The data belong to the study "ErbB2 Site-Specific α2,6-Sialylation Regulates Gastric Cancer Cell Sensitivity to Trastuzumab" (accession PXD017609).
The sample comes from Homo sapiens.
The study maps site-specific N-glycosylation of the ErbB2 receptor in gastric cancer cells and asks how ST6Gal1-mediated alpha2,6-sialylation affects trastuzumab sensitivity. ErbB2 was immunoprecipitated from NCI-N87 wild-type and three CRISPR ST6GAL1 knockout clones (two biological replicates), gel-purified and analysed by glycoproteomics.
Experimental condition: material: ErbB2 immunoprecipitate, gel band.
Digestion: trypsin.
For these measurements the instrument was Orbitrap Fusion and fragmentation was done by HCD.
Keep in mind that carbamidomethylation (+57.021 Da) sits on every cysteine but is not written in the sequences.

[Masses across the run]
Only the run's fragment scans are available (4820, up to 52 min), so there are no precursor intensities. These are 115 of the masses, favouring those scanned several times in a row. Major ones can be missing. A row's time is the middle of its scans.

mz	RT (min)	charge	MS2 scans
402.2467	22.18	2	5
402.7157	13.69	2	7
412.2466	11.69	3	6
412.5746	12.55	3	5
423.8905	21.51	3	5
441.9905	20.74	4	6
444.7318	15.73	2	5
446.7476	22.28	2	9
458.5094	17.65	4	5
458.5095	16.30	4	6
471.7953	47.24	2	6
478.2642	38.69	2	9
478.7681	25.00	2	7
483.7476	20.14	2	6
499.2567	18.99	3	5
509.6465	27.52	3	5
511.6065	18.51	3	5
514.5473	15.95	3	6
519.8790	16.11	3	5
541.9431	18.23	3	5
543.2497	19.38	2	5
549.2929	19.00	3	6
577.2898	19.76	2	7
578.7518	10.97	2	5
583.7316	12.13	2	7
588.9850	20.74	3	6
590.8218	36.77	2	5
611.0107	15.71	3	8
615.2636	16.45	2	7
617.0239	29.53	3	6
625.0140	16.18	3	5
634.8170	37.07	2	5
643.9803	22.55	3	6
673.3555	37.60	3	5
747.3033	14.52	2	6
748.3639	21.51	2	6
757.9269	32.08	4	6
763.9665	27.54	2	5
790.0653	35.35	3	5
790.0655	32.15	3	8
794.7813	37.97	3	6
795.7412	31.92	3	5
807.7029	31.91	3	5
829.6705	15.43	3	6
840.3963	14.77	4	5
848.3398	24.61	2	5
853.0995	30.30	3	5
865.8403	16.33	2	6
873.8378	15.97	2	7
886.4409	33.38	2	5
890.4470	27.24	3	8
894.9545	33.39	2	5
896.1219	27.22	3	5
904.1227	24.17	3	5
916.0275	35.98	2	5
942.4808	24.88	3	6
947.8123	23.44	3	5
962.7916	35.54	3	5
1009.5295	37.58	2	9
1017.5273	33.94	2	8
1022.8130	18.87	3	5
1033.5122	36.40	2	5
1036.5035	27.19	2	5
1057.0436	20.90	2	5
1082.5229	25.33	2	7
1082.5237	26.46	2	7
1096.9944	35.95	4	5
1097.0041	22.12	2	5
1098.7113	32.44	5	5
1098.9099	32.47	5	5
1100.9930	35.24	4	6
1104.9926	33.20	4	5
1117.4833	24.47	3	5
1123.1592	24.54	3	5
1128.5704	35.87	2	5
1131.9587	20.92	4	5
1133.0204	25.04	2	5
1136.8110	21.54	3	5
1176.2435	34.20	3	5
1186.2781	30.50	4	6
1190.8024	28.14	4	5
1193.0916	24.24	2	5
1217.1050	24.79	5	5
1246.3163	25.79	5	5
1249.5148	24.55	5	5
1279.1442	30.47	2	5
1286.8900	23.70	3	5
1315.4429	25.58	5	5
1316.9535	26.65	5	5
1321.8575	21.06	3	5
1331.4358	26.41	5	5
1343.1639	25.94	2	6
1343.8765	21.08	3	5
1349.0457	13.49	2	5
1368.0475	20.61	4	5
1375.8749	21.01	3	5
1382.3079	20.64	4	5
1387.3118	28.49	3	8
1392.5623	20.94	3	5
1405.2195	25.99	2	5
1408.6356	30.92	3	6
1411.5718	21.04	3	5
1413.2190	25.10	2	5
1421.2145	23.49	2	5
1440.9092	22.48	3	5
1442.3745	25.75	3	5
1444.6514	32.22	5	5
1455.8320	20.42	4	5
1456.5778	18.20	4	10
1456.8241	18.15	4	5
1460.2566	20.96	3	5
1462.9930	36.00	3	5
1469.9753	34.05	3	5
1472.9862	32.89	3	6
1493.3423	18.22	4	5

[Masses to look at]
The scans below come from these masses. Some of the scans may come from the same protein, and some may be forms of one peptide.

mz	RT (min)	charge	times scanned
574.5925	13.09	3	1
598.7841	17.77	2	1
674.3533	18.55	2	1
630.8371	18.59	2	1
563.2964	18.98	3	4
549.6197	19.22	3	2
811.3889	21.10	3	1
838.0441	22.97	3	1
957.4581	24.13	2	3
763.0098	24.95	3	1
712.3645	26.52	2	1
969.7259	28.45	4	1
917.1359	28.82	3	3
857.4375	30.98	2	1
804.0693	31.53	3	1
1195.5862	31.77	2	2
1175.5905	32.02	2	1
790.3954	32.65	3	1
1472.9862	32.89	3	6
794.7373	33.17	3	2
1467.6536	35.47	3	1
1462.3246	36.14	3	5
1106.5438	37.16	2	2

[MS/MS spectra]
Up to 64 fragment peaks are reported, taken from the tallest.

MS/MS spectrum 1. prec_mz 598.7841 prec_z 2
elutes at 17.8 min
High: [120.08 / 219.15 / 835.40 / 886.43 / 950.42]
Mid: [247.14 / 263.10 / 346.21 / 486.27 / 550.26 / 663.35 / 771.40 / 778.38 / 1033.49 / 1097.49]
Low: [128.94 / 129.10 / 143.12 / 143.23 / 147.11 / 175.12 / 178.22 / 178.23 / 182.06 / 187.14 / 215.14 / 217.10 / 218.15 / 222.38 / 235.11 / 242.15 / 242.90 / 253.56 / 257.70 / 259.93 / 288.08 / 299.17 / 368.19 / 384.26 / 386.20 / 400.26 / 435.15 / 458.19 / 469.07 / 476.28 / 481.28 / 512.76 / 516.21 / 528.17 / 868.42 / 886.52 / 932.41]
Best candidate: VFDGDLGM(+15.99)GAAK
Chance of being right: 0.99
Alternative assignments: none found
From: Receptor tyrosine-protein kinase erbB-2 (ERBB2, P04626)
Peaks accounted for:
120.08,immonium F
129.10,y1-H2O
147.11,y1
218.15,y2
219.15,a2
235.11,internal FD-CO
247.14,b2
263.10,internal FD
288.08,internal DGD
346.21,y4
435.15,internal FDGD
486.27,y6-CH4SO
516.21,b5-H2O
550.26,y6
663.35,y7
771.40,y9-CH4SO
778.38,y8
835.40,y9
886.43,y10-CH4SO
932.41,y10-H2O
950.42,y10
1033.49,y11-CH4SO
1097.49,y11

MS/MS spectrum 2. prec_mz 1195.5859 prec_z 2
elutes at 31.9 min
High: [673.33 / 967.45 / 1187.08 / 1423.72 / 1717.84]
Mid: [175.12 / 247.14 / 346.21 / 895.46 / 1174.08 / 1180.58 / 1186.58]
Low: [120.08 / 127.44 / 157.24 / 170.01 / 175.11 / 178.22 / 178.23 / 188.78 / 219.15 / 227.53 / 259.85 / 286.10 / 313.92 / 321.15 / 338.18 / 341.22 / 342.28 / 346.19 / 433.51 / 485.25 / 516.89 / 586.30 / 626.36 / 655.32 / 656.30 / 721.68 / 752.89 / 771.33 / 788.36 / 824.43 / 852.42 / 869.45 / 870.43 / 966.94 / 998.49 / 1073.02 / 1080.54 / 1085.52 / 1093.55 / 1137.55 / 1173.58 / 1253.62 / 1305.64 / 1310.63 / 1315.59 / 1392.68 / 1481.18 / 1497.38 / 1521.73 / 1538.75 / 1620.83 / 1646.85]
Best candidate: FVVIQNEDLGPASPLDSTFYR with a sodium ion in place of a proton (+21.982 Da); the site is not settled
Chance of being right: 0.90
Alternative assignments: none found
From: Receptor tyrosine-protein kinase erbB-2 (ERBB2, P04626)
Peaks accounted for:
120.08,immonium F
175.12,y1
219.15,a2
247.14,b2
321.15,y2-NH3
338.18,y2
341.22,internal VIQ
346.21,b3
485.25,y3
586.30,y4
655.32,y5-H2O
656.30,y5-NH3
673.33,y5
771.33,y6-NH3
788.36,y6
824.43,a7
852.42,b7
967.45,b8
998.49,y8
1080.54,b9
1085.52,y9
1137.55,b10
1186.58,precursor-H2O^2
1187.08,precursor-NH3^2
1253.62,y11
1305.64,b12
1310.63,y12
1392.68,b13
1423.72,y13
1521.73,y14-NH3
1538.75,y14
1717.84,b16

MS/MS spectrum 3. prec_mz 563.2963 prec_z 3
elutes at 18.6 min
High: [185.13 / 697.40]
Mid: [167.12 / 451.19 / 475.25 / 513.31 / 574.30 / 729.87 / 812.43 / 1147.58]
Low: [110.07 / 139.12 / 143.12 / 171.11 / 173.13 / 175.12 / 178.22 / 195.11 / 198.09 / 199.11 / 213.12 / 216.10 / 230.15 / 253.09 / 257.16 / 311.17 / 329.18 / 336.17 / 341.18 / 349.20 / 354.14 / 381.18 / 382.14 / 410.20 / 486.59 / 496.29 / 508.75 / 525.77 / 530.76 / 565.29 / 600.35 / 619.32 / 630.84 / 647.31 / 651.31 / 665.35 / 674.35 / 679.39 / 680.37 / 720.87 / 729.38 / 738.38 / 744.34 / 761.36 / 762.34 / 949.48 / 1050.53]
Best candidate: (+42.01)-GLQSLPTHDPSPLQR
Chance of being right: 0.80
Alternative assignments: none found
From: Receptor tyrosine-protein kinase erbB-2 (ERBB2, P04626), if the peptide is right
Peaks accounted for:
110.07,immonium H
171.11,internal PT-CO
175.12,y1
185.13,a2
195.11,b2-H2O
198.09,internal QS-H2O
199.11,internal PT
213.12,b2
216.10,internal QS
253.09,internal HD
257.16,y4^2
311.17,internal LQS-H2O
329.18,internal LQS
336.17,internal PTH
341.18,b3
349.20,y6^2
354.14,internal THD
410.20,b4-H2O
451.19,internal PTHD
475.25,y8^2
496.29,y4-NH3
513.31,y4
525.77,y9^2
565.29,y10-H2O^2
574.30,y10^2
600.35,y5
630.84,y11^2
665.35,y12-H2O^2
674.35,y12^2
679.39,y6-H2O
680.37,y6-NH3
697.40,y6
729.38,y13-H2O^2
729.87,y13-NH3^2
738.38,y13^2
812.43,y7
949.48,y8
1050.53,y9
1147.58,y10

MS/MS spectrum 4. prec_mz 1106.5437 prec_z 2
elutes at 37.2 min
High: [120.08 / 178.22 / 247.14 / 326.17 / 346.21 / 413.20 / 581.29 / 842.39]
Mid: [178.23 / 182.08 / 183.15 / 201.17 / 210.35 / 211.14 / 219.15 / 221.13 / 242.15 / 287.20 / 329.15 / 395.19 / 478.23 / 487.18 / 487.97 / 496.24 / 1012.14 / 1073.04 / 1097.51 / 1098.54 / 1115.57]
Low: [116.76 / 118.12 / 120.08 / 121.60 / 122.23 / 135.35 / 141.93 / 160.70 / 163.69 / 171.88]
Best candidate: FVVIQNEDLGPASPLDSTFY
Chance of being right: 0.90
Alternative assignments: none found
From: Receptor tyrosine-protein kinase erbB-2 (ERBB2, P04626)
Peaks accounted for:
120.08,immonium F
182.08,y1
219.15,a2
247.14,b2
326.17,internal PLD
329.15,y2
346.21,b3
413.20,internal SPLD
487.18,internal QNED
581.29,internal PASPLD
842.39,y7
1097.51,y10
1098.54,b10-NH3
1115.57,b10

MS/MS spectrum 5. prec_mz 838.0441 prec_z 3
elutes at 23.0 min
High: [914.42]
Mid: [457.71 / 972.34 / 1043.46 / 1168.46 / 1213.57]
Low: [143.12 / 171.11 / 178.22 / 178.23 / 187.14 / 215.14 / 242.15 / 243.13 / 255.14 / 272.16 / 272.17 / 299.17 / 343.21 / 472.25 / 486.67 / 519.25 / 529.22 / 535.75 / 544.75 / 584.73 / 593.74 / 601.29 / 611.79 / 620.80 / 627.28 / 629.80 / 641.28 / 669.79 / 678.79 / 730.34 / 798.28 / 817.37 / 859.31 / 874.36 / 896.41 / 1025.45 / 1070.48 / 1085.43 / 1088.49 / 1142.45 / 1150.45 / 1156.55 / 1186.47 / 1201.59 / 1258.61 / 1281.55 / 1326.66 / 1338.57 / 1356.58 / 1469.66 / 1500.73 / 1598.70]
Best candidate: SSSTRS(+79.97)GGGDLTLGLEPSEEEAPR
Chance of being right: 0.65
Alternative assignments: SS(+79.97)STRSGGGDLTLGLEPSEEEAPR (confidence 0.10); SSS(+79.97)TRSGGGDLTLGLEPSEEEAPR (confidence 0.10)
From: Receptor tyrosine-protein kinase erbB-2 (ERBB2, P04626)
Peaks accounted for (first sequence):
143.12,internal LG-CO
171.11,internal LG
187.14,internal LT-CO
215.14,internal LT
243.13,internal LE
255.14,y2-NH3
272.16,internal TLG
272.17,y2
343.21,y3
457.71,y8^2
472.25,y4
486.67,b10^2
519.25,b5
544.75,b12-H3PO4^2
584.73,b12-H2O^2
593.74,b12^2
601.29,y5
629.80,b14-H3PO4^2
641.28,b13-H2O^2
669.79,b14-H2O^2
678.79,b14^2
730.34,y6
817.37,y7
874.36,b10-H3PO4
896.41,y8-H2O
914.42,y8
972.34,b10
1025.45,y9-H2O
1043.46,y9
1085.43,b11
1088.49,b12-H3PO4
1156.55,y10
1168.46,b12-H2O
1186.47,b12
1201.59,b13-H3PO4
1213.57,y11
1258.61,b14-H3PO4
1281.55,b13-H2O
1326.66,y12
1338.57,b14-H2O
1356.58,b14
1469.66,b15
1500.73,b16-H3PO4
1598.70,b16

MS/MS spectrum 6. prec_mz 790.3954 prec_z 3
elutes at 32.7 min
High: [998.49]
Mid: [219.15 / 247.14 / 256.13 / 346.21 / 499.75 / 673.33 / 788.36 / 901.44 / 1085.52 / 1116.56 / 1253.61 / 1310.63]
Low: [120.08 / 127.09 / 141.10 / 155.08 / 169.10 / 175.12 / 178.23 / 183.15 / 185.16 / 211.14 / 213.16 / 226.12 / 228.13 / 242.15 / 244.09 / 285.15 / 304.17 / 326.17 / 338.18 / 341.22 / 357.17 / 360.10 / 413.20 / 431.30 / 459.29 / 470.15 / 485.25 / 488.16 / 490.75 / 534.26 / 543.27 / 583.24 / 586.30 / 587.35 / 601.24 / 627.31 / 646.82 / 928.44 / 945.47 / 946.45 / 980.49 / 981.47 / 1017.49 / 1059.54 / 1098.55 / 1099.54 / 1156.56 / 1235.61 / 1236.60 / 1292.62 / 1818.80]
Compared with scan 2, the neutral mass is about 20.99 Da lighter. Recurring here: that scan's y3, y4, y5, y6, y8, y9, y11 and y12. Moved by the same mass: scan 2's b8 to 946.45, b9 to 1059.54, b10 to 1116.56.
Best candidate: FVVIQN(+0.98)EDLGPASPLDSTFYR
Chance of being right: 0.90
Alternative assignments: none found
From: Receptor tyrosine-protein kinase erbB-2 (ERBB2, P04626)
Peaks accounted for:
120.08,immonium F
127.09,internal GP-CO
141.10,internal PA-CO
155.08,internal GP
169.10,internal PA
175.12,y1
183.15,internal PL-CO
185.16,internal VI-CO
211.14,internal PL
213.16,internal VI
219.15,a2
226.12,internal GPA
242.15,internal IQ
244.09,internal QN(+0.98)
247.14,b2
256.13,internal PAS
326.17,internal PLD
338.18,y2
341.22,internal VIQ
346.21,b3
357.17,internal IQN(+0.98)
360.10,internal N(+0.98)ED
413.20,internal SPLD
431.30,a4
459.29,b4
485.25,y3
488.16,internal QN(+0.98)ED
490.75,y8-H2O^2
499.75,y8^2
534.26,y9-H2O^2
543.27,y9^2
586.30,y4
587.35,b5
627.31,y11^2
646.82,y12-H2O^2
673.33,y5
788.36,y6
901.44,y7
928.44,b8-H2O
946.45,b8
980.49,y8-H2O
981.47,y8-NH3
998.49,y8
1059.54,b9
1085.52,y9
1098.55,b10-H2O
1116.56,b10
1156.56,y10
1235.61,y11-H2O
1236.60,y11-H2O isotope
1253.61,y11
1292.62,y12-H2O
1310.63,y12

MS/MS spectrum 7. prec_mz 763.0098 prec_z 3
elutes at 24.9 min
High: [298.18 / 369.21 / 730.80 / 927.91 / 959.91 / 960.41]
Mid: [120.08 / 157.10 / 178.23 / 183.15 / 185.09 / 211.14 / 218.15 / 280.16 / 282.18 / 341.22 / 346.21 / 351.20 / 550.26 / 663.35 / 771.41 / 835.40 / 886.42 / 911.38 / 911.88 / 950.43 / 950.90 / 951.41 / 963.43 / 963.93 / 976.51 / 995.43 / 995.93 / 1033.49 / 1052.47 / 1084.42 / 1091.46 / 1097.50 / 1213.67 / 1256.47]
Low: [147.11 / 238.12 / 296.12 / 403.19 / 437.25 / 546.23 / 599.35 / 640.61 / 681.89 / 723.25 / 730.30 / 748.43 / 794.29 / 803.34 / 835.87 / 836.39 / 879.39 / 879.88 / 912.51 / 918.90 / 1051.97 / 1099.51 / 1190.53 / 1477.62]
Relative to scan 1, this peptide measures about 1090.45 Da heavier. Recurring here: that scan's y1, y2, y4, y6, y7, y9, y10 and y11.
Best candidate: SPLAPSEGAGSDVFDGDLGM(+15.99)GAAK and a sodium ion in place of a proton (+21.982 Da), position not fixed by the fragments
Chance of being right: 0.90
Alternative assignments: none found
From: Receptor tyrosine-protein kinase erbB-2 (ERBB2, P04626)
Peaks accounted for:
120.08,immonium F
147.11,y1
157.10,a2
183.15,internal PL-CO
185.09,b2
211.14,internal PL
218.15,y2
280.16,b3-H2O
282.18,internal PLA
298.18,b3
341.22,a4
346.21,y4
351.20,b4-H2O
369.21,b4
550.26,y6
599.35,y7-CH4SO
663.35,y7
730.80,y15-NH3^2
803.34,y17^2
835.40,y9
886.42,y10-CH4SO
911.38,y19^2
911.88,y19^2 isotope
927.91,y20-CH4SO^2
950.43,y10
950.90,y20-H2O^2
951.41,y20-H2O^2 isotope
959.91,y20^2
960.41,y20^2 isotope
963.43,y21-CH4SO^2
963.93,y21-CH4SO^2 isotope
995.43,y21^2
995.93,y21^2 isotope
1033.49,y11-CH4SO
1051.97,y22^2
1052.47,y22^2 isotope
1091.46,b12
1097.50,y11
1190.53,b13
1477.62,y15

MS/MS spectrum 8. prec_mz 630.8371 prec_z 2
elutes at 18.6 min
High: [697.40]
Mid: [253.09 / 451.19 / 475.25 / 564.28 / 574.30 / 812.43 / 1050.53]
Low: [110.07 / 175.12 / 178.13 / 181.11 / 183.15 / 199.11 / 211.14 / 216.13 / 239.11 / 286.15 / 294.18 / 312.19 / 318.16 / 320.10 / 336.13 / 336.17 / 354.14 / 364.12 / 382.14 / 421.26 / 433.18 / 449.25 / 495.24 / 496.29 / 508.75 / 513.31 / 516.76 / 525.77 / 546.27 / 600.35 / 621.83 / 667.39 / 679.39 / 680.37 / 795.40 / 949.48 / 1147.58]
Best candidate: LPTHDPSPLQR
Chance of being right: 0.99
Alternative assignments: none found
From: Receptor tyrosine-protein kinase erbB-2 (ERBB2, P04626)
Peaks accounted for:
110.07,immonium H
175.12,y1
183.15,a2
199.11,internal PT
211.14,b2
239.11,internal TH
253.09,internal HD
286.15,y2-NH3
294.18,b3-H2O
312.19,b3
318.16,internal PTH-H2O
336.13,internal THD-H2O
336.17,internal PTH
354.14,internal THD
421.26,a4
449.25,b4
451.19,internal PTHD
475.25,y8^2
496.29,y4-NH3
513.31,y4
516.76,y9-H2O^2
525.77,y9^2
546.27,b5-H2O
564.28,b5
574.30,y10^2
600.35,y5
621.83,precursor-H2O^2
679.39,y6-H2O
680.37,y6-NH3
697.40,y6
795.40,y7-NH3
812.43,y7
949.48,y8
1050.53,y9
1147.58,y10

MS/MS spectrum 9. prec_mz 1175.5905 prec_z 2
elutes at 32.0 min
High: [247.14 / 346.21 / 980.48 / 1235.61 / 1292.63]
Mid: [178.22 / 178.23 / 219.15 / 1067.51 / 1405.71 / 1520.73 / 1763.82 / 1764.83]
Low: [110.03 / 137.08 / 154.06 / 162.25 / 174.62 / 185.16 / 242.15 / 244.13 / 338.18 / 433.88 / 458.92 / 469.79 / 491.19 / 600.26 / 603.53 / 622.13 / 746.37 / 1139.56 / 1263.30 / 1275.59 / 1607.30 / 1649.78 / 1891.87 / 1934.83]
Best candidate: FVVIQNEDLGPASPLDST(-18.01)FYR
Chance of being right: 0.30
Alternative assignments: FVVIQNEDLGPASPLD(-18.01)STFYR (confidence 0.30); FVVIQNEDLGPASPLDS(-18.01)TFYR (confidence 0.25)
From: Receptor tyrosine-protein kinase erbB-2 (ERBB2, P04626)
Peaks accounted for (first sequence):
219.15,a2
242.15,internal IQ
247.14,b2
338.18,y2
346.21,b3
980.48,y8
1067.51,y9
1235.61,y11
1275.59,y12-NH3
1292.63,y12
1405.71,y13
1520.73,y14
1649.78,y15
1763.82,y16
1764.83,y16 isotope
1891.87,y17

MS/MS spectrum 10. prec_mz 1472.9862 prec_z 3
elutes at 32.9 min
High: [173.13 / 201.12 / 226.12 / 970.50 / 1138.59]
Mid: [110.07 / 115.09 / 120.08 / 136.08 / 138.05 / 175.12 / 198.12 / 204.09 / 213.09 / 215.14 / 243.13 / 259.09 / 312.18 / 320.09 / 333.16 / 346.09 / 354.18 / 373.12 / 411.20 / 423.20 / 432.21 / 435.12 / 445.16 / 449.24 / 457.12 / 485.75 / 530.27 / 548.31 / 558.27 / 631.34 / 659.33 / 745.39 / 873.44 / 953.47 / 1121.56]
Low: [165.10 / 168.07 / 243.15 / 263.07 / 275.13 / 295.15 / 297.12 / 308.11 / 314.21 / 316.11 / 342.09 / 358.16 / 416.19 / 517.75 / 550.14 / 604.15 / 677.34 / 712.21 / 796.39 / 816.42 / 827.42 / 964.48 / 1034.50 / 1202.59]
Best candidate: SLLEDDDM(+15.99)GDLVDAEEYLVPQQGFFCPDPAPGAGGM(+15.99)VHHR
Chance of being right: 0.55
Alternative assignments: none found
From: Receptor tyrosine-protein kinase erbB-2 (ERBB2, P04626), if the peptide is right
Peaks accounted for:
110.07,immonium H
120.08,immonium F
136.08,immonium Y
173.13,a2
175.12,y1
201.12,b2
226.12,internal APG
295.15,y2-NH3
312.18,y2
314.21,b3
316.11,internal DAE
320.09,internal DM(+15.99)G
333.16,internal QGF
346.09,internal DDD
354.18,internal PQQ
358.16,internal LED
373.12,internal CPD
411.20,internal PQQG
432.21,y3-NH3
435.12,internal DDM(+15.99)G
445.16,internal DAEE
449.24,y3
485.75,y10-CH4SO^2
517.75,y10^2
548.31,y4
558.27,internal PQQGF
745.39,y7-CH4SO
816.42,y8-CH4SO
873.44,y9-CH4SO
970.50,y10-CH4SO
1034.50,y10
1138.59,y12-CH4SO
1202.59,y12

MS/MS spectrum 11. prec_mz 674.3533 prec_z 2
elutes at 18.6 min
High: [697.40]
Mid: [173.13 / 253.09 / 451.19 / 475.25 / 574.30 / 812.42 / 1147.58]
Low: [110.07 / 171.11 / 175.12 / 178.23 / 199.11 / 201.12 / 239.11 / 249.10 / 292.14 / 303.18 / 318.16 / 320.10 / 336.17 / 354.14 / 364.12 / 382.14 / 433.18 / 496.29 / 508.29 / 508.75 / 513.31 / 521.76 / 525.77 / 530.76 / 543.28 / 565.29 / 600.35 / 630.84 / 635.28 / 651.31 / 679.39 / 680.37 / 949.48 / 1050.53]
Against scan 8, the neutral mass is about 87.03 Da heavier. The peaks in common include that scan's y6, y7, y8, y8^2, y9, y9^2, y10 and y10^2. Moved by the same mass: that scan's b5 to 651.31 (b6 here).
Best candidate: SLPTHDPSPLQR
Chance of being right: 0.99
Alternative assignments: none found
From: Receptor tyrosine-protein kinase erbB-2 (ERBB2, P04626)
Peaks accounted for:
110.07,immonium H
171.11,internal PT-CO
173.13,a2
175.12,y1
199.11,internal PT
201.12,b2
239.11,internal TH
253.09,internal HD
303.18,y2
318.16,internal PTH-H2O
336.17,internal PTH
354.14,internal THD
451.19,internal PTHD
475.25,y8^2
496.29,y4-NH3
513.31,y4
525.77,y9^2
565.29,y10-H2O^2
574.30,y10^2
600.35,y5
630.84,y11^2
635.28,internal PTHDPS
651.31,b6
679.39,y6-H2O
680.37,y6-NH3
697.40,y6
812.42,y7
949.48,y8
1050.53,y9
1147.58,y10

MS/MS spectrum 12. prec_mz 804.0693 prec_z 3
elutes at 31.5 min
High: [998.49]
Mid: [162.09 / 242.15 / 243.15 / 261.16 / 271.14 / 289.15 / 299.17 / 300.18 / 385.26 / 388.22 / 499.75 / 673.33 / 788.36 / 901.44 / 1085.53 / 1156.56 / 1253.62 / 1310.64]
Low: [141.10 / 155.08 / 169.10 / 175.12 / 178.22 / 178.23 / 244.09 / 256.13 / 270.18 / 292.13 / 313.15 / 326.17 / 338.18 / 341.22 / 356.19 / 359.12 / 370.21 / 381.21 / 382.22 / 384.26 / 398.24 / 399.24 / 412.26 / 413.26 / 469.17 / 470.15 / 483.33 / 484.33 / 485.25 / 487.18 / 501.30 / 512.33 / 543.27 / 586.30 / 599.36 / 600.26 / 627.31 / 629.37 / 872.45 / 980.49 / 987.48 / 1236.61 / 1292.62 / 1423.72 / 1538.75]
Relative to scan 2, the neutral mass is about 20.03 Da heavier. Shared peaks include scan 2's y5, y6, y8, y9, y11, y12, y13 and y14. Shifted by that mass: that scan's b7 to 872.45, b8 to 987.48.
Best candidate: (+42.01)-FVVIQNEDLGPASPLDSTFYR
Chance of being right: 0.85
Alternative assignments: none found
From: Receptor tyrosine-protein kinase erbB-2 (ERBB2, P04626)
Peaks accounted for:
141.10,internal PA-CO
155.08,internal GP
162.09,a1
169.10,internal PA
175.12,y1
242.15,internal IQ
244.09,internal NE
256.13,internal PAS
261.16,a2
271.14,b2-H2O
289.15,b2
313.15,internal GPAS
326.17,internal PLD
338.18,y2
341.22,internal VIQ
356.19,internal IQN
359.12,internal NED
370.21,b3-H2O
388.22,b3
485.25,y3
487.18,internal QNED
499.75,y8^2
501.30,b4
543.27,y9^2
586.30,y4
627.31,y11^2
629.37,b5
673.33,y5
788.36,y6
872.45,b7
901.44,y7
980.49,y8-H2O
987.48,b8
998.49,y8
1085.53,y9
1156.56,y10
1253.62,y11
1292.62,y12-H2O
1310.64,y12
1423.72,y13
1538.75,y14

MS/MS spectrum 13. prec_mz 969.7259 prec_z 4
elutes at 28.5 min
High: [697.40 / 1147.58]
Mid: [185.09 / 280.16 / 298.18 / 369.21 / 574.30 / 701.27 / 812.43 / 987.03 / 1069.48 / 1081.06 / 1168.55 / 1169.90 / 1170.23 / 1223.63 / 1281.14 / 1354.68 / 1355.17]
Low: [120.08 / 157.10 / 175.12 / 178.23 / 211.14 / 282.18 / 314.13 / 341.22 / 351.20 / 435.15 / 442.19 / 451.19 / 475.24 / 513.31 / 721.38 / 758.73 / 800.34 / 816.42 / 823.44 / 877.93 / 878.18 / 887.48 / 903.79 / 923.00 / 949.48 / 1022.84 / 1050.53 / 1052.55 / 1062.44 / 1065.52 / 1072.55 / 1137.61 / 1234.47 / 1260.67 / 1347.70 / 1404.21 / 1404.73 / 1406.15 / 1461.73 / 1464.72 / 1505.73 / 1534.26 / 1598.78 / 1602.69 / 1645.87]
Compared with scan 11, the neutral mass is about 2528.18 Da heavier. Recurring here: scan 11's y4, y6, y7, y8, y8^2, y9, y10 and y10^2.
Best candidate: SPLAPSEGAGSDVFDGDLGMGAAKGLQSLPTHDPSPLQR
Chance of being right: 0.99
Alternative assignments: none found
From: Receptor tyrosine-protein kinase erbB-2 (ERBB2, P04626)
Peaks accounted for:
120.08,immonium F
157.10,a2
175.12,y1
185.09,b2
211.14,internal PL
280.16,b3-H2O
282.18,internal PLA
298.18,b3
314.13,internal PSE
341.22,a4
351.20,b4-H2O
369.21,b4
435.15,internal FDGD
442.19,internal PSEGA
451.19,internal PTHD
475.24,y8^2
513.31,y4
574.30,y10^2
697.40,y6
758.73,y22^3
812.43,y7
823.44,y15^2
887.48,y16^2
923.00,y17^2
949.48,y8
987.03,y19^2
1022.84,y30^3
1050.53,y9
1052.55,y20^2
1065.52,y32^3
1069.48,b12
1072.55,y21-NH3^2
1081.06,y21^2
1137.61,y22^2
1147.58,y10
1168.55,b13
1169.90,y35^3
1170.23,y35^3 isotope
1223.63,y24^2
1260.67,y11
1281.14,y25^2
1347.70,y12
1354.68,y26^2
1355.17,y26^2 isotope
1404.21,y27^2
1461.73,y28^2
1602.69,b17
1645.87,y15

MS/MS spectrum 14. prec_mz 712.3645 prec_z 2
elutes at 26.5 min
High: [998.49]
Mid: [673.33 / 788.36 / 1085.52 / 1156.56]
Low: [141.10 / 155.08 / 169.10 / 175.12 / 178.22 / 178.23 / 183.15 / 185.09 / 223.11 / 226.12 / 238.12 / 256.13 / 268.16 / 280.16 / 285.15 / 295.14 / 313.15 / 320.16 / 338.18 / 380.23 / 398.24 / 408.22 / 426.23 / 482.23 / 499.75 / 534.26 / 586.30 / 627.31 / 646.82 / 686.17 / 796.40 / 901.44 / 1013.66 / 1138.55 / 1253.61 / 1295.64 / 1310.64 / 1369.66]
Compared with scan 6, this peptide measures about 945.45 Da lighter. The peaks in common include scan 6's y7, y8, y8^2, y9, y10, y11, y11^2 and y12.
Best candidate: LGPASPLDSTFYR
Chance of being right: 0.99
Alternative assignments: none found
From: Receptor tyrosine-protein kinase erbB-2 (ERBB2, P04626)
Peaks accounted for:
141.10,internal PA-CO
155.08,internal GP
169.10,internal PA
175.12,y1
185.09,internal SP
226.12,internal GPA
238.12,internal PAS-H2O
256.13,internal PAS
268.16,b3
313.15,internal GPAS
338.18,y2
398.24,a5
408.22,b5-H2O
426.23,b5
499.75,y8^2
534.26,y9-H2O^2
586.30,y4
627.31,y11^2
646.82,y12-H2O^2
673.33,y5
788.36,y6
901.44,y7
998.49,y8
1085.52,y9
1138.55,y10-H2O
1156.56,y10
1253.61,y11
1310.64,y12

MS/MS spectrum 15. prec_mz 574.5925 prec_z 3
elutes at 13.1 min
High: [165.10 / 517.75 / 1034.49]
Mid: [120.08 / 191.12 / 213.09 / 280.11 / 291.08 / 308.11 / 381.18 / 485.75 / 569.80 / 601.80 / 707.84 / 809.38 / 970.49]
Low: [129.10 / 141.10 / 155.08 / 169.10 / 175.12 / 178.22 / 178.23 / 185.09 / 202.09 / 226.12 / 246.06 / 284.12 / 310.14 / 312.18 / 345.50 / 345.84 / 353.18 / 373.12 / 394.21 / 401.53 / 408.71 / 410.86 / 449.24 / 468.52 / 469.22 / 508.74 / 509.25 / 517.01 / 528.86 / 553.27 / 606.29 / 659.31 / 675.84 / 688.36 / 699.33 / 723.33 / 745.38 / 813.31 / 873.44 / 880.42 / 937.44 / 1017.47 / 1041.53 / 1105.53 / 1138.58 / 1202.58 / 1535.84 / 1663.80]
Best candidate: FCPDPAPGAGGM(+15.99)VHHR
Chance of being right: 0.99
Alternative assignments: none found
From: Receptor tyrosine-protein kinase erbB-2 (ERBB2, P04626)
Peaks accounted for:
120.08,immonium F
141.10,internal PA-CO
155.08,internal PG
169.10,internal PA
175.12,y1
185.09,internal PD-CO
213.09,internal PD
226.12,internal APG
280.11,a2
284.12,internal DPA
308.11,b2
310.14,internal PDP
312.18,y2
373.12,internal CPD
381.18,internal PDPA
394.21,internal PAPGA
449.24,y3
469.22,y9^2
485.75,y10-CH4SO^2
517.75,y10^2
553.27,y11^2
569.80,y12-CH4SO^2
601.80,y12^2
659.31,y13^2
675.84,y14-CH4SO^2
688.36,y6-CH4SO
707.84,y14^2
745.38,y7-CH4SO
809.38,y7
873.44,y9-CH4SO
880.42,y8
937.44,y9
970.49,y10-CH4SO
1017.47,y10-NH3
1034.49,y10
1041.53,y11-CH4SO
1105.53,y11
1202.58,y12

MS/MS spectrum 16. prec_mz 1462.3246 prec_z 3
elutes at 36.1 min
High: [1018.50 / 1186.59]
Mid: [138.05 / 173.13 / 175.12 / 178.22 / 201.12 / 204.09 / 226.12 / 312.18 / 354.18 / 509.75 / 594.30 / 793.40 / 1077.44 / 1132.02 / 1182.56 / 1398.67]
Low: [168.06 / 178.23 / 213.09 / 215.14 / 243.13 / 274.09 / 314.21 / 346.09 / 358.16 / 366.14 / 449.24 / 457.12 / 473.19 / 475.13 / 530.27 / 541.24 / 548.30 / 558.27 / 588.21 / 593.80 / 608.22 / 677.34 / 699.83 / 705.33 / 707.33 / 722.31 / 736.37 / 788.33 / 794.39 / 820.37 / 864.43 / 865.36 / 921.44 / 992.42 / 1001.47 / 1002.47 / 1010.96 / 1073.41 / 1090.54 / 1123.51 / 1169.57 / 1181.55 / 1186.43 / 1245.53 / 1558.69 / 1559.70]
Relative to scan 15, the neutral mass is about 2663.20 Da heavier. Recurring here: that scan's y1, y2 and y3.
Best candidate: SLLEDDDMGDLVDAEEYLVPQQGFFCPDPAPGAGGMVHHR
Chance of being right: 0.90
Alternative assignments: none found
From: Receptor tyrosine-protein kinase erbB-2 (ERBB2, P04626)
Peaks accounted for:
173.13,a2
175.12,y1
201.12,b2
213.09,internal PD
215.14,internal LE-CO
226.12,internal PQ
243.13,internal LE
312.18,y2
314.21,b3
346.09,internal DDD
354.18,internal PQQ
358.16,internal LED
449.24,y3
473.19,internal LEDD
475.13,internal EDDD
509.75,y10^2
548.30,y4
558.27,b5
593.80,y12^2
699.83,y14^2
705.33,internal PQQGFF
736.37,y6
788.33,b7
793.40,y7
864.43,y8
921.44,y9
1001.47,y10-NH3
1010.96,y19-NH3^2
1018.50,y10
1073.41,b10-H2O
1123.51,y21-NH3^2
1132.02,y21^2
1169.57,y12-NH3
1181.55,y22^2
1186.59,y12
1398.67,y14
1558.69,y15
1559.70,y15 isotope

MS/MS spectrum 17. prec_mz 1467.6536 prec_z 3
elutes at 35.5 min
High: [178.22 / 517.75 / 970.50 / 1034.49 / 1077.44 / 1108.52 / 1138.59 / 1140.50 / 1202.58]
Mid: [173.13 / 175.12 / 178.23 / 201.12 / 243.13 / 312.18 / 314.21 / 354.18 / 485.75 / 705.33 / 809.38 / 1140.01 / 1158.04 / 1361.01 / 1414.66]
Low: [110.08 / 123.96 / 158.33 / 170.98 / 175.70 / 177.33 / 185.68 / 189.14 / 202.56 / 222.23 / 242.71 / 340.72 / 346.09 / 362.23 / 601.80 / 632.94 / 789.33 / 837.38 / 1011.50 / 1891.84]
Relative to scan 16, the neutral mass is about 15.99 Da heavier. Shared peaks include that scan's b2, b3, y1 and y2. Moved by the same mass, divided by the ion's charge: that scan's y7 to 809.38, y10 to 1034.49, y10^2 to 517.75, y12 to 1202.58, y12^2 to 601.80.
Best candidate: SLLEDDDMGDLVDAEEYLVPQQGFFCPDPAPGAGGM(+15.99)VHHR
Chance of being right: 0.60
Alternative assignments: none found
From: Receptor tyrosine-protein kinase erbB-2 (ERBB2, P04626), if the peptide is right
Peaks accounted for:
173.13,a2
175.12,y1
201.12,b2
312.18,y2
314.21,b3
346.09,internal DDD
354.18,internal PQQ
485.75,y10-CH4SO^2
517.75,y10^2
601.80,y12^2
705.33,internal PQQGFF
809.38,y7
970.50,y10-CH4SO
1034.49,y10
1138.59,y12-CH4SO
1140.01,y21^2
1202.58,y12
1414.66,y14

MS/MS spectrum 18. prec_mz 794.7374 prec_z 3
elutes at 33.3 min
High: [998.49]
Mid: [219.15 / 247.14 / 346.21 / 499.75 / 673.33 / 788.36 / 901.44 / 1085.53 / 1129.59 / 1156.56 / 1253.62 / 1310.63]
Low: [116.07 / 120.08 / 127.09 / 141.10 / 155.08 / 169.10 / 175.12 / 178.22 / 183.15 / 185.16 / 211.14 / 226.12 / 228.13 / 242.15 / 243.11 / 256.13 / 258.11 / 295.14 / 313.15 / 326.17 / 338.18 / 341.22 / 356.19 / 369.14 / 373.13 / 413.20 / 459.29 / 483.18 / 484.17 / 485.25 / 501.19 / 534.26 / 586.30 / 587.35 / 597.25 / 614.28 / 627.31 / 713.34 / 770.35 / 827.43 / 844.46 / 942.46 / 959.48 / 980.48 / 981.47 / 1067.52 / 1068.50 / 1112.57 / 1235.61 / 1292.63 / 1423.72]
Relative to scan 2, the neutral mass is about 7.97 Da lighter. Shared peaks include scan 2's y4, y5, y6, y8, y9, y11, y12 and y13. Moved by the same mass: scan 2's b7 to 844.46, b8 to 959.48, b10 to 1129.59.
Best candidate: FVVIQNE(+14.02)DLGPASPLDSTFYR
Chance of being right: 0.85
Alternative assignments: none found
From: Receptor tyrosine-protein kinase erbB-2 (ERBB2, P04626)
Peaks accounted for:
120.08,immonium F
127.09,internal GP-CO
141.10,internal PA-CO
155.08,internal GP
169.10,internal PA
175.12,y1
183.15,internal PL-CO
211.14,internal PL
219.15,a2
226.12,internal GPA
242.15,internal IQ
243.11,internal QN
247.14,b2
256.13,internal PAS
258.11,internal NE(+14.02)
313.15,internal GPAS
326.17,internal PLD
338.18,y2
341.22,internal VIQ
346.21,b3
356.19,internal IQN
373.13,internal NE(+14.02)D
413.20,internal SPLD
459.29,b4
485.25,y3
499.75,y8^2
501.19,internal QNE(+14.02)D
534.26,y9-H2O^2
586.30,y4
587.35,b5
627.31,y11^2
673.33,y5
770.35,y6-H2O
788.36,y6
827.43,b7-NH3
844.46,b7
901.44,y7
942.46,b8-NH3
959.48,b8
980.48,y8-H2O
981.47,y8-NH3
998.49,y8
1067.52,y9-H2O
1068.50,y9-NH3
1085.53,y9
1112.57,b10-NH3
1129.59,b10
1156.56,y10
1235.61,y11-H2O
1253.62,y11
1292.63,y12-H2O
1310.63,y12
1423.72,y13

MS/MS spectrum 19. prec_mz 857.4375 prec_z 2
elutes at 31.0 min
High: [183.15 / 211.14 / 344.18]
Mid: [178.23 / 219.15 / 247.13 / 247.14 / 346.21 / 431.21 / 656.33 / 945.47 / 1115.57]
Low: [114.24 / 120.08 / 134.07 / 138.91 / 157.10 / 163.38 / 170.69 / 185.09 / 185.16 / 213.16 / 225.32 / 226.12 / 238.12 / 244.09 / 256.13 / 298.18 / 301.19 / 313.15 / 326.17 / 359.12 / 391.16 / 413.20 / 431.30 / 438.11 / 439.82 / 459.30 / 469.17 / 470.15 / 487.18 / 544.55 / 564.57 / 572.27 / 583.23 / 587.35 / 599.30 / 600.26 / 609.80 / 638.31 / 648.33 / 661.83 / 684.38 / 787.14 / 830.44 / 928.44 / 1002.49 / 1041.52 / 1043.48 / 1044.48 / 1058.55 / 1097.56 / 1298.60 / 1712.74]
Against scan 4, the neutral mass is about 498.21 Da lighter. Shared peaks include that scan's b2, b3 and b10. Shifted by that mass: that scan's y7 to 344.18 (y3 here), y10 to 599.30 (y6 here).
Best candidate: FVVIQNEDLGPASPLD
Chance of being right: 0.99
Alternative assignments: none found
From: Receptor tyrosine-protein kinase erbB-2 (ERBB2, P04626)
Peaks accounted for:
120.08,immonium F
157.10,internal SP-CO
183.15,internal PL-CO
185.09,internal SP
185.16,internal VI-CO
211.14,internal PL
213.16,internal VI
219.15,a2
226.12,internal GPA
238.12,internal PAS-H2O
244.09,internal NE
247.13,y2
247.14,b2
256.13,internal PAS
298.18,internal SPL
313.15,internal GPAS
326.17,y3-H2O
344.18,y3
346.21,b3
359.12,internal NED
413.20,y4-H2O
431.21,y4
431.30,a4
459.30,b4
487.18,internal QNED
587.35,b5
599.30,y6
638.31,y7-H2O
656.33,y7
684.38,b6-NH3
830.44,b7
928.44,b8-NH3
945.47,b8
1041.52,b9-NH3
1058.55,b9
1097.56,b10-H2O
1115.57,b10

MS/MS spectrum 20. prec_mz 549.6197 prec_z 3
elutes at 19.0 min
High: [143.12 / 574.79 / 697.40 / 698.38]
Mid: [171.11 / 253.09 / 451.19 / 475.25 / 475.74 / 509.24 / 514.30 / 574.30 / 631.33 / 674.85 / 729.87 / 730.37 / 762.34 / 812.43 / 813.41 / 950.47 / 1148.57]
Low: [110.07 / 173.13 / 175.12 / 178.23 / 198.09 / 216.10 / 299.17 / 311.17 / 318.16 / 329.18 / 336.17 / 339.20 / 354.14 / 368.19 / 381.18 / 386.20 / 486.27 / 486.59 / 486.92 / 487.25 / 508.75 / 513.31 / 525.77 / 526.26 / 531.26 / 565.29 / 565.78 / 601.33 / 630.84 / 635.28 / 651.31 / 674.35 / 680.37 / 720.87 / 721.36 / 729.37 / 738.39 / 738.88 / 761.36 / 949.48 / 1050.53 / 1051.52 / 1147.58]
Best candidate: GLQSLPTHDPSPLQ(+0.98)R
Chance of being right: 0.95
Alternative assignments: none found
From: Receptor tyrosine-protein kinase erbB-2 (ERBB2, P04626)
Peaks accounted for:
110.07,immonium H
143.12,a2
171.11,b2
175.12,y1
198.09,internal QS-H2O
216.10,internal QS
253.09,internal HD
299.17,b3
311.17,internal LQS-H2O
318.16,internal PTH-H2O
329.18,internal LQS
336.17,internal PTH
354.14,internal THD
368.19,b4-H2O
386.20,b4
451.19,internal PTHD
475.25,b9^2
475.74,y8^2
514.30,y4
526.26,y9^2
565.78,y10-H2O^2
574.79,y10^2
601.33,y5
631.33,y11^2
635.28,internal PTHDPS
674.85,y12^2
680.37,b7-NH3
698.38,y6
729.87,y13-H2O^2
730.37,y13-NH3^2
738.88,y13^2
813.41,y7
949.48,b9
950.47,y8
1051.52,y9
1148.57,y10

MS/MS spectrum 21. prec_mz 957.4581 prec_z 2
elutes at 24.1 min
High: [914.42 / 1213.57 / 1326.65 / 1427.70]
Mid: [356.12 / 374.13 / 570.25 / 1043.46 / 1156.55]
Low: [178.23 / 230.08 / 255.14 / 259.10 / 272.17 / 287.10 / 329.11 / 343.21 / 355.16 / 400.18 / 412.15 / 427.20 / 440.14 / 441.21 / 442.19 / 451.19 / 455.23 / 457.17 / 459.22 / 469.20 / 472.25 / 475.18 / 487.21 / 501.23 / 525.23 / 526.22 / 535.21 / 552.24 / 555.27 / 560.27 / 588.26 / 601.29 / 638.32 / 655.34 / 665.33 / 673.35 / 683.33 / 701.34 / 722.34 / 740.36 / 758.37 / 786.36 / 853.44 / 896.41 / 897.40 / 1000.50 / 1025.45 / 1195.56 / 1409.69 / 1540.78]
Best candidate: SGGGDLTLGLEPSEEEAPR
Chance of being right: 0.99
Alternative assignments: none found
From: Receptor tyrosine-protein kinase erbB-2 (ERBB2, P04626)
Peaks accounted for:
230.08,internal GGD
255.14,y2-NH3
259.10,b4
272.17,y2
287.10,internal GGGD
343.21,y3
356.12,b5-H2O
374.13,b5
455.23,y4-NH3
459.22,a6
469.20,b6-H2O
472.25,y4
487.21,b6
560.27,a7
570.25,b7-H2O
588.26,b7
601.29,y5
673.35,a8
683.33,b8-H2O
701.34,b8
740.36,b9-H2O
758.37,b9
853.44,b10-H2O
896.41,y8-H2O
897.40,y8-NH3
914.42,y8
1025.45,y9-H2O
1043.46,y9
1156.55,y10
1195.56,y11-H2O
1213.57,y11
1326.65,y12
1409.69,y13-H2O
1427.70,y13
1540.78,y14

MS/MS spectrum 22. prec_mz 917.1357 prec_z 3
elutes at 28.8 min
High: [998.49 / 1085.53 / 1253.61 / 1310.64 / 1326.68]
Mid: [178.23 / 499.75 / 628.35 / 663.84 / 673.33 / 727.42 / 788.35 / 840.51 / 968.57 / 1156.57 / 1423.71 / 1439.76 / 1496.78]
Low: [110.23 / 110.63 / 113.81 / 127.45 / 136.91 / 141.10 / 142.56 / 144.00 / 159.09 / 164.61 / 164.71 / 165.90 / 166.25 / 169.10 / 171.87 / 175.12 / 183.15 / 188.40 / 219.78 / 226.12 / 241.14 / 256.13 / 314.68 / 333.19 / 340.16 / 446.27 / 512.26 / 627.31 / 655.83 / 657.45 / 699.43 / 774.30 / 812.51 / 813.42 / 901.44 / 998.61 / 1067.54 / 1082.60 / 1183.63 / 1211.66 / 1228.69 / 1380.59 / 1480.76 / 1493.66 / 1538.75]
Against scan 14, the neutral mass is about 1325.67 Da heavier. Recurring here: scan 14's y7, y8, y8^2, y9, y10, y11, y11^2 and y12.
Best candidate: PQRFVVIQNEDLGPASPLDSTFYR
Chance of being right: 0.99
Alternative assignments: none found
From: Receptor tyrosine-protein kinase erbB-2 (ERBB2, P04626)
Peaks accounted for:
141.10,internal PA-CO
169.10,internal PA
175.12,y1
226.12,b2
256.13,internal PAS
314.68,b5^2
499.75,y8^2
512.26,b4-NH3
627.31,y11^2
628.35,b5
663.84,b11^2
673.33,y5
699.43,a6
727.42,b6
788.35,y6
812.51,a7
840.51,b7
901.44,y7
968.57,b8
998.49,y8
1082.60,b9
1085.53,y9
1156.57,y10
1211.66,b10
1253.61,y11
1310.64,y12
1326.68,b11
1423.71,y13
1439.76,b12
1496.78,b13
1538.75,y14

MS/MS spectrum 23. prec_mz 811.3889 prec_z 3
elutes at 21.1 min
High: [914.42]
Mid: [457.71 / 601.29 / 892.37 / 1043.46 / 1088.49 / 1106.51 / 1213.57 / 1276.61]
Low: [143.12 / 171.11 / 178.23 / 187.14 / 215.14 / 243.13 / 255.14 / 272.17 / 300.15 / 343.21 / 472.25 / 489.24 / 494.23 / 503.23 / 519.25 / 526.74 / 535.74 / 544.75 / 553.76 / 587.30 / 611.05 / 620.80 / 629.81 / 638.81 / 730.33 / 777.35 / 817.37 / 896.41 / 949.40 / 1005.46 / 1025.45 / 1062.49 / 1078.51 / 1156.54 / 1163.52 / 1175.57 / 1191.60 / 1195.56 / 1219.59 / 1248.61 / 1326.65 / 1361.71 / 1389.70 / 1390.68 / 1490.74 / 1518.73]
Relative to scan 21, this peptide measures about 518.24 Da heavier. The peaks in common include that scan's y3, y4, y5, y8, y9, y10, y11 and y12. Shifted by that mass: scan 21's b4 to 777.35 (b9 here), b5 to 892.37 (b10 here), b6 to 1005.46 (b11 here), b7 to 1106.51 (b12 here), b8 to 1219.59 (b13 here).
Best candidate: SSSTRSGGGDLTLGLEPSEEEAPR
Chance of being right: 0.99
Alternative assignments: none found
From: Receptor tyrosine-protein kinase erbB-2 (ERBB2, P04626)
Peaks accounted for:
143.12,internal LG-CO
171.11,internal LG
187.14,internal LT-CO
215.14,internal LT
243.13,internal LE
255.14,y2-NH3
272.17,y2
300.15,internal GLE
343.21,y3
457.71,y8^2
472.25,y4
494.23,b11-H2O^2
503.23,b11^2
519.25,b5
544.75,b12-H2O^2
553.76,b12^2
601.29,y5
629.81,b14-H2O^2
638.81,b14^2
730.33,y6
777.35,b9
817.37,y7
892.37,b10
896.41,y8-H2O
914.42,y8
1005.46,b11
1025.45,y9-H2O
1043.46,y9
1078.51,a12
1088.49,b12-H2O
1106.51,b12
1156.54,y10
1191.60,a13
1195.56,y11-H2O
1213.57,y11
1219.59,b13
1248.61,a14
1276.61,b14
1326.65,y12
1389.70,b15
1490.74,a16
1518.73,b16

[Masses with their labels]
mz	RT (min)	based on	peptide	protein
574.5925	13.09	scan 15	FCPDPAPGAGGM(+15.99)VHHR	ERBB2
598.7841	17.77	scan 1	VFDGDLGM(+15.99)GAAK	ERBB2
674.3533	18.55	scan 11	SLPTHDPSPLQR	ERBB2
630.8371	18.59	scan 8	LPTHDPSPLQR	ERBB2
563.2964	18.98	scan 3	(+42.01)-GLQSLPTHDPSPLQR (uncertain)	ERBB2, if the peptide is right
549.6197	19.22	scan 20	GLQSLPTHDPSPLQ(+0.98)R	ERBB2
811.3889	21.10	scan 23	SSSTRSGGGDLTLGLEPSEEEAPR	ERBB2
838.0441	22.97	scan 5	SSSTRS(+79.97)GGGDLTLGLEPSEEEAPR (site uncertain)	ERBB2
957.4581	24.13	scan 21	SGGGDLTLGLEPSEEEAPR	ERBB2
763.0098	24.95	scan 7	SPLAPSEGAGSDVFDGDLGM(+15.99)GAAK, carrying a sodium ion in place of a proton (+21.982 Da) at an undetermined site	ERBB2
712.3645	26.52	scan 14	LGPASPLDSTFYR	ERBB2
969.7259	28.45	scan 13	SPLAPSEGAGSDVFDGDLGMGAAKGLQSLPTHDPSPLQR	ERBB2
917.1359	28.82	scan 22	PQRFVVIQNEDLGPASPLDSTFYR	ERBB2
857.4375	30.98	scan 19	FVVIQNEDLGPASPLD	ERBB2
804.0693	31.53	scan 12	(+42.01)-FVVIQNEDLGPASPLDSTFYR	ERBB2
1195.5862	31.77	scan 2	FVVIQNEDLGPASPLDSTFYR + a sodium ion in place of a proton (+21.982 Da) (site open)	ERBB2
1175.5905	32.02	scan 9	FVVIQNEDLGPASPLDST(-18.01)FYR (site uncertain)	ERBB2
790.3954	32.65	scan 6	FVVIQN(+0.98)EDLGPASPLDSTFYR	ERBB2
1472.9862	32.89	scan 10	SLLEDDDM(+15.99)GDLVDAEEYLVPQQGFFCPDPAPGAGGM(+15.99)VHHR (uncertain)	ERBB2, if the peptide is right
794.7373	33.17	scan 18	FVVIQNE(+14.02)DLGPASPLDSTFYR	ERBB2
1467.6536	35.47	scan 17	SLLEDDDMGDLVDAEEYLVPQQGFFCPDPAPGAGGM(+15.99)VHHR (uncertain)	ERBB2, if the peptide is right
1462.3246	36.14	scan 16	SLLEDDDMGDLVDAEEYLVPQQGFFCPDPAPGAGGMVHHR	ERBB2
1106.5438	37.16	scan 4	FVVIQNEDLGPASPLDSTFY	ERBB2

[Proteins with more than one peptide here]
- Scans 1, 2, 4, 5, 6, 7, 8, 9, 11, 12, 13, 14, 15, 16, 18, 19, 20, 21, 22 and 23: 15 peptides of Receptor tyrosine-protein kinase erbB-2 (ERBB2, P04626). These scans cover residues 983-1046 and 1049-1111 of its 1255 residues. Scans 3, 10 and 17 may belong here too.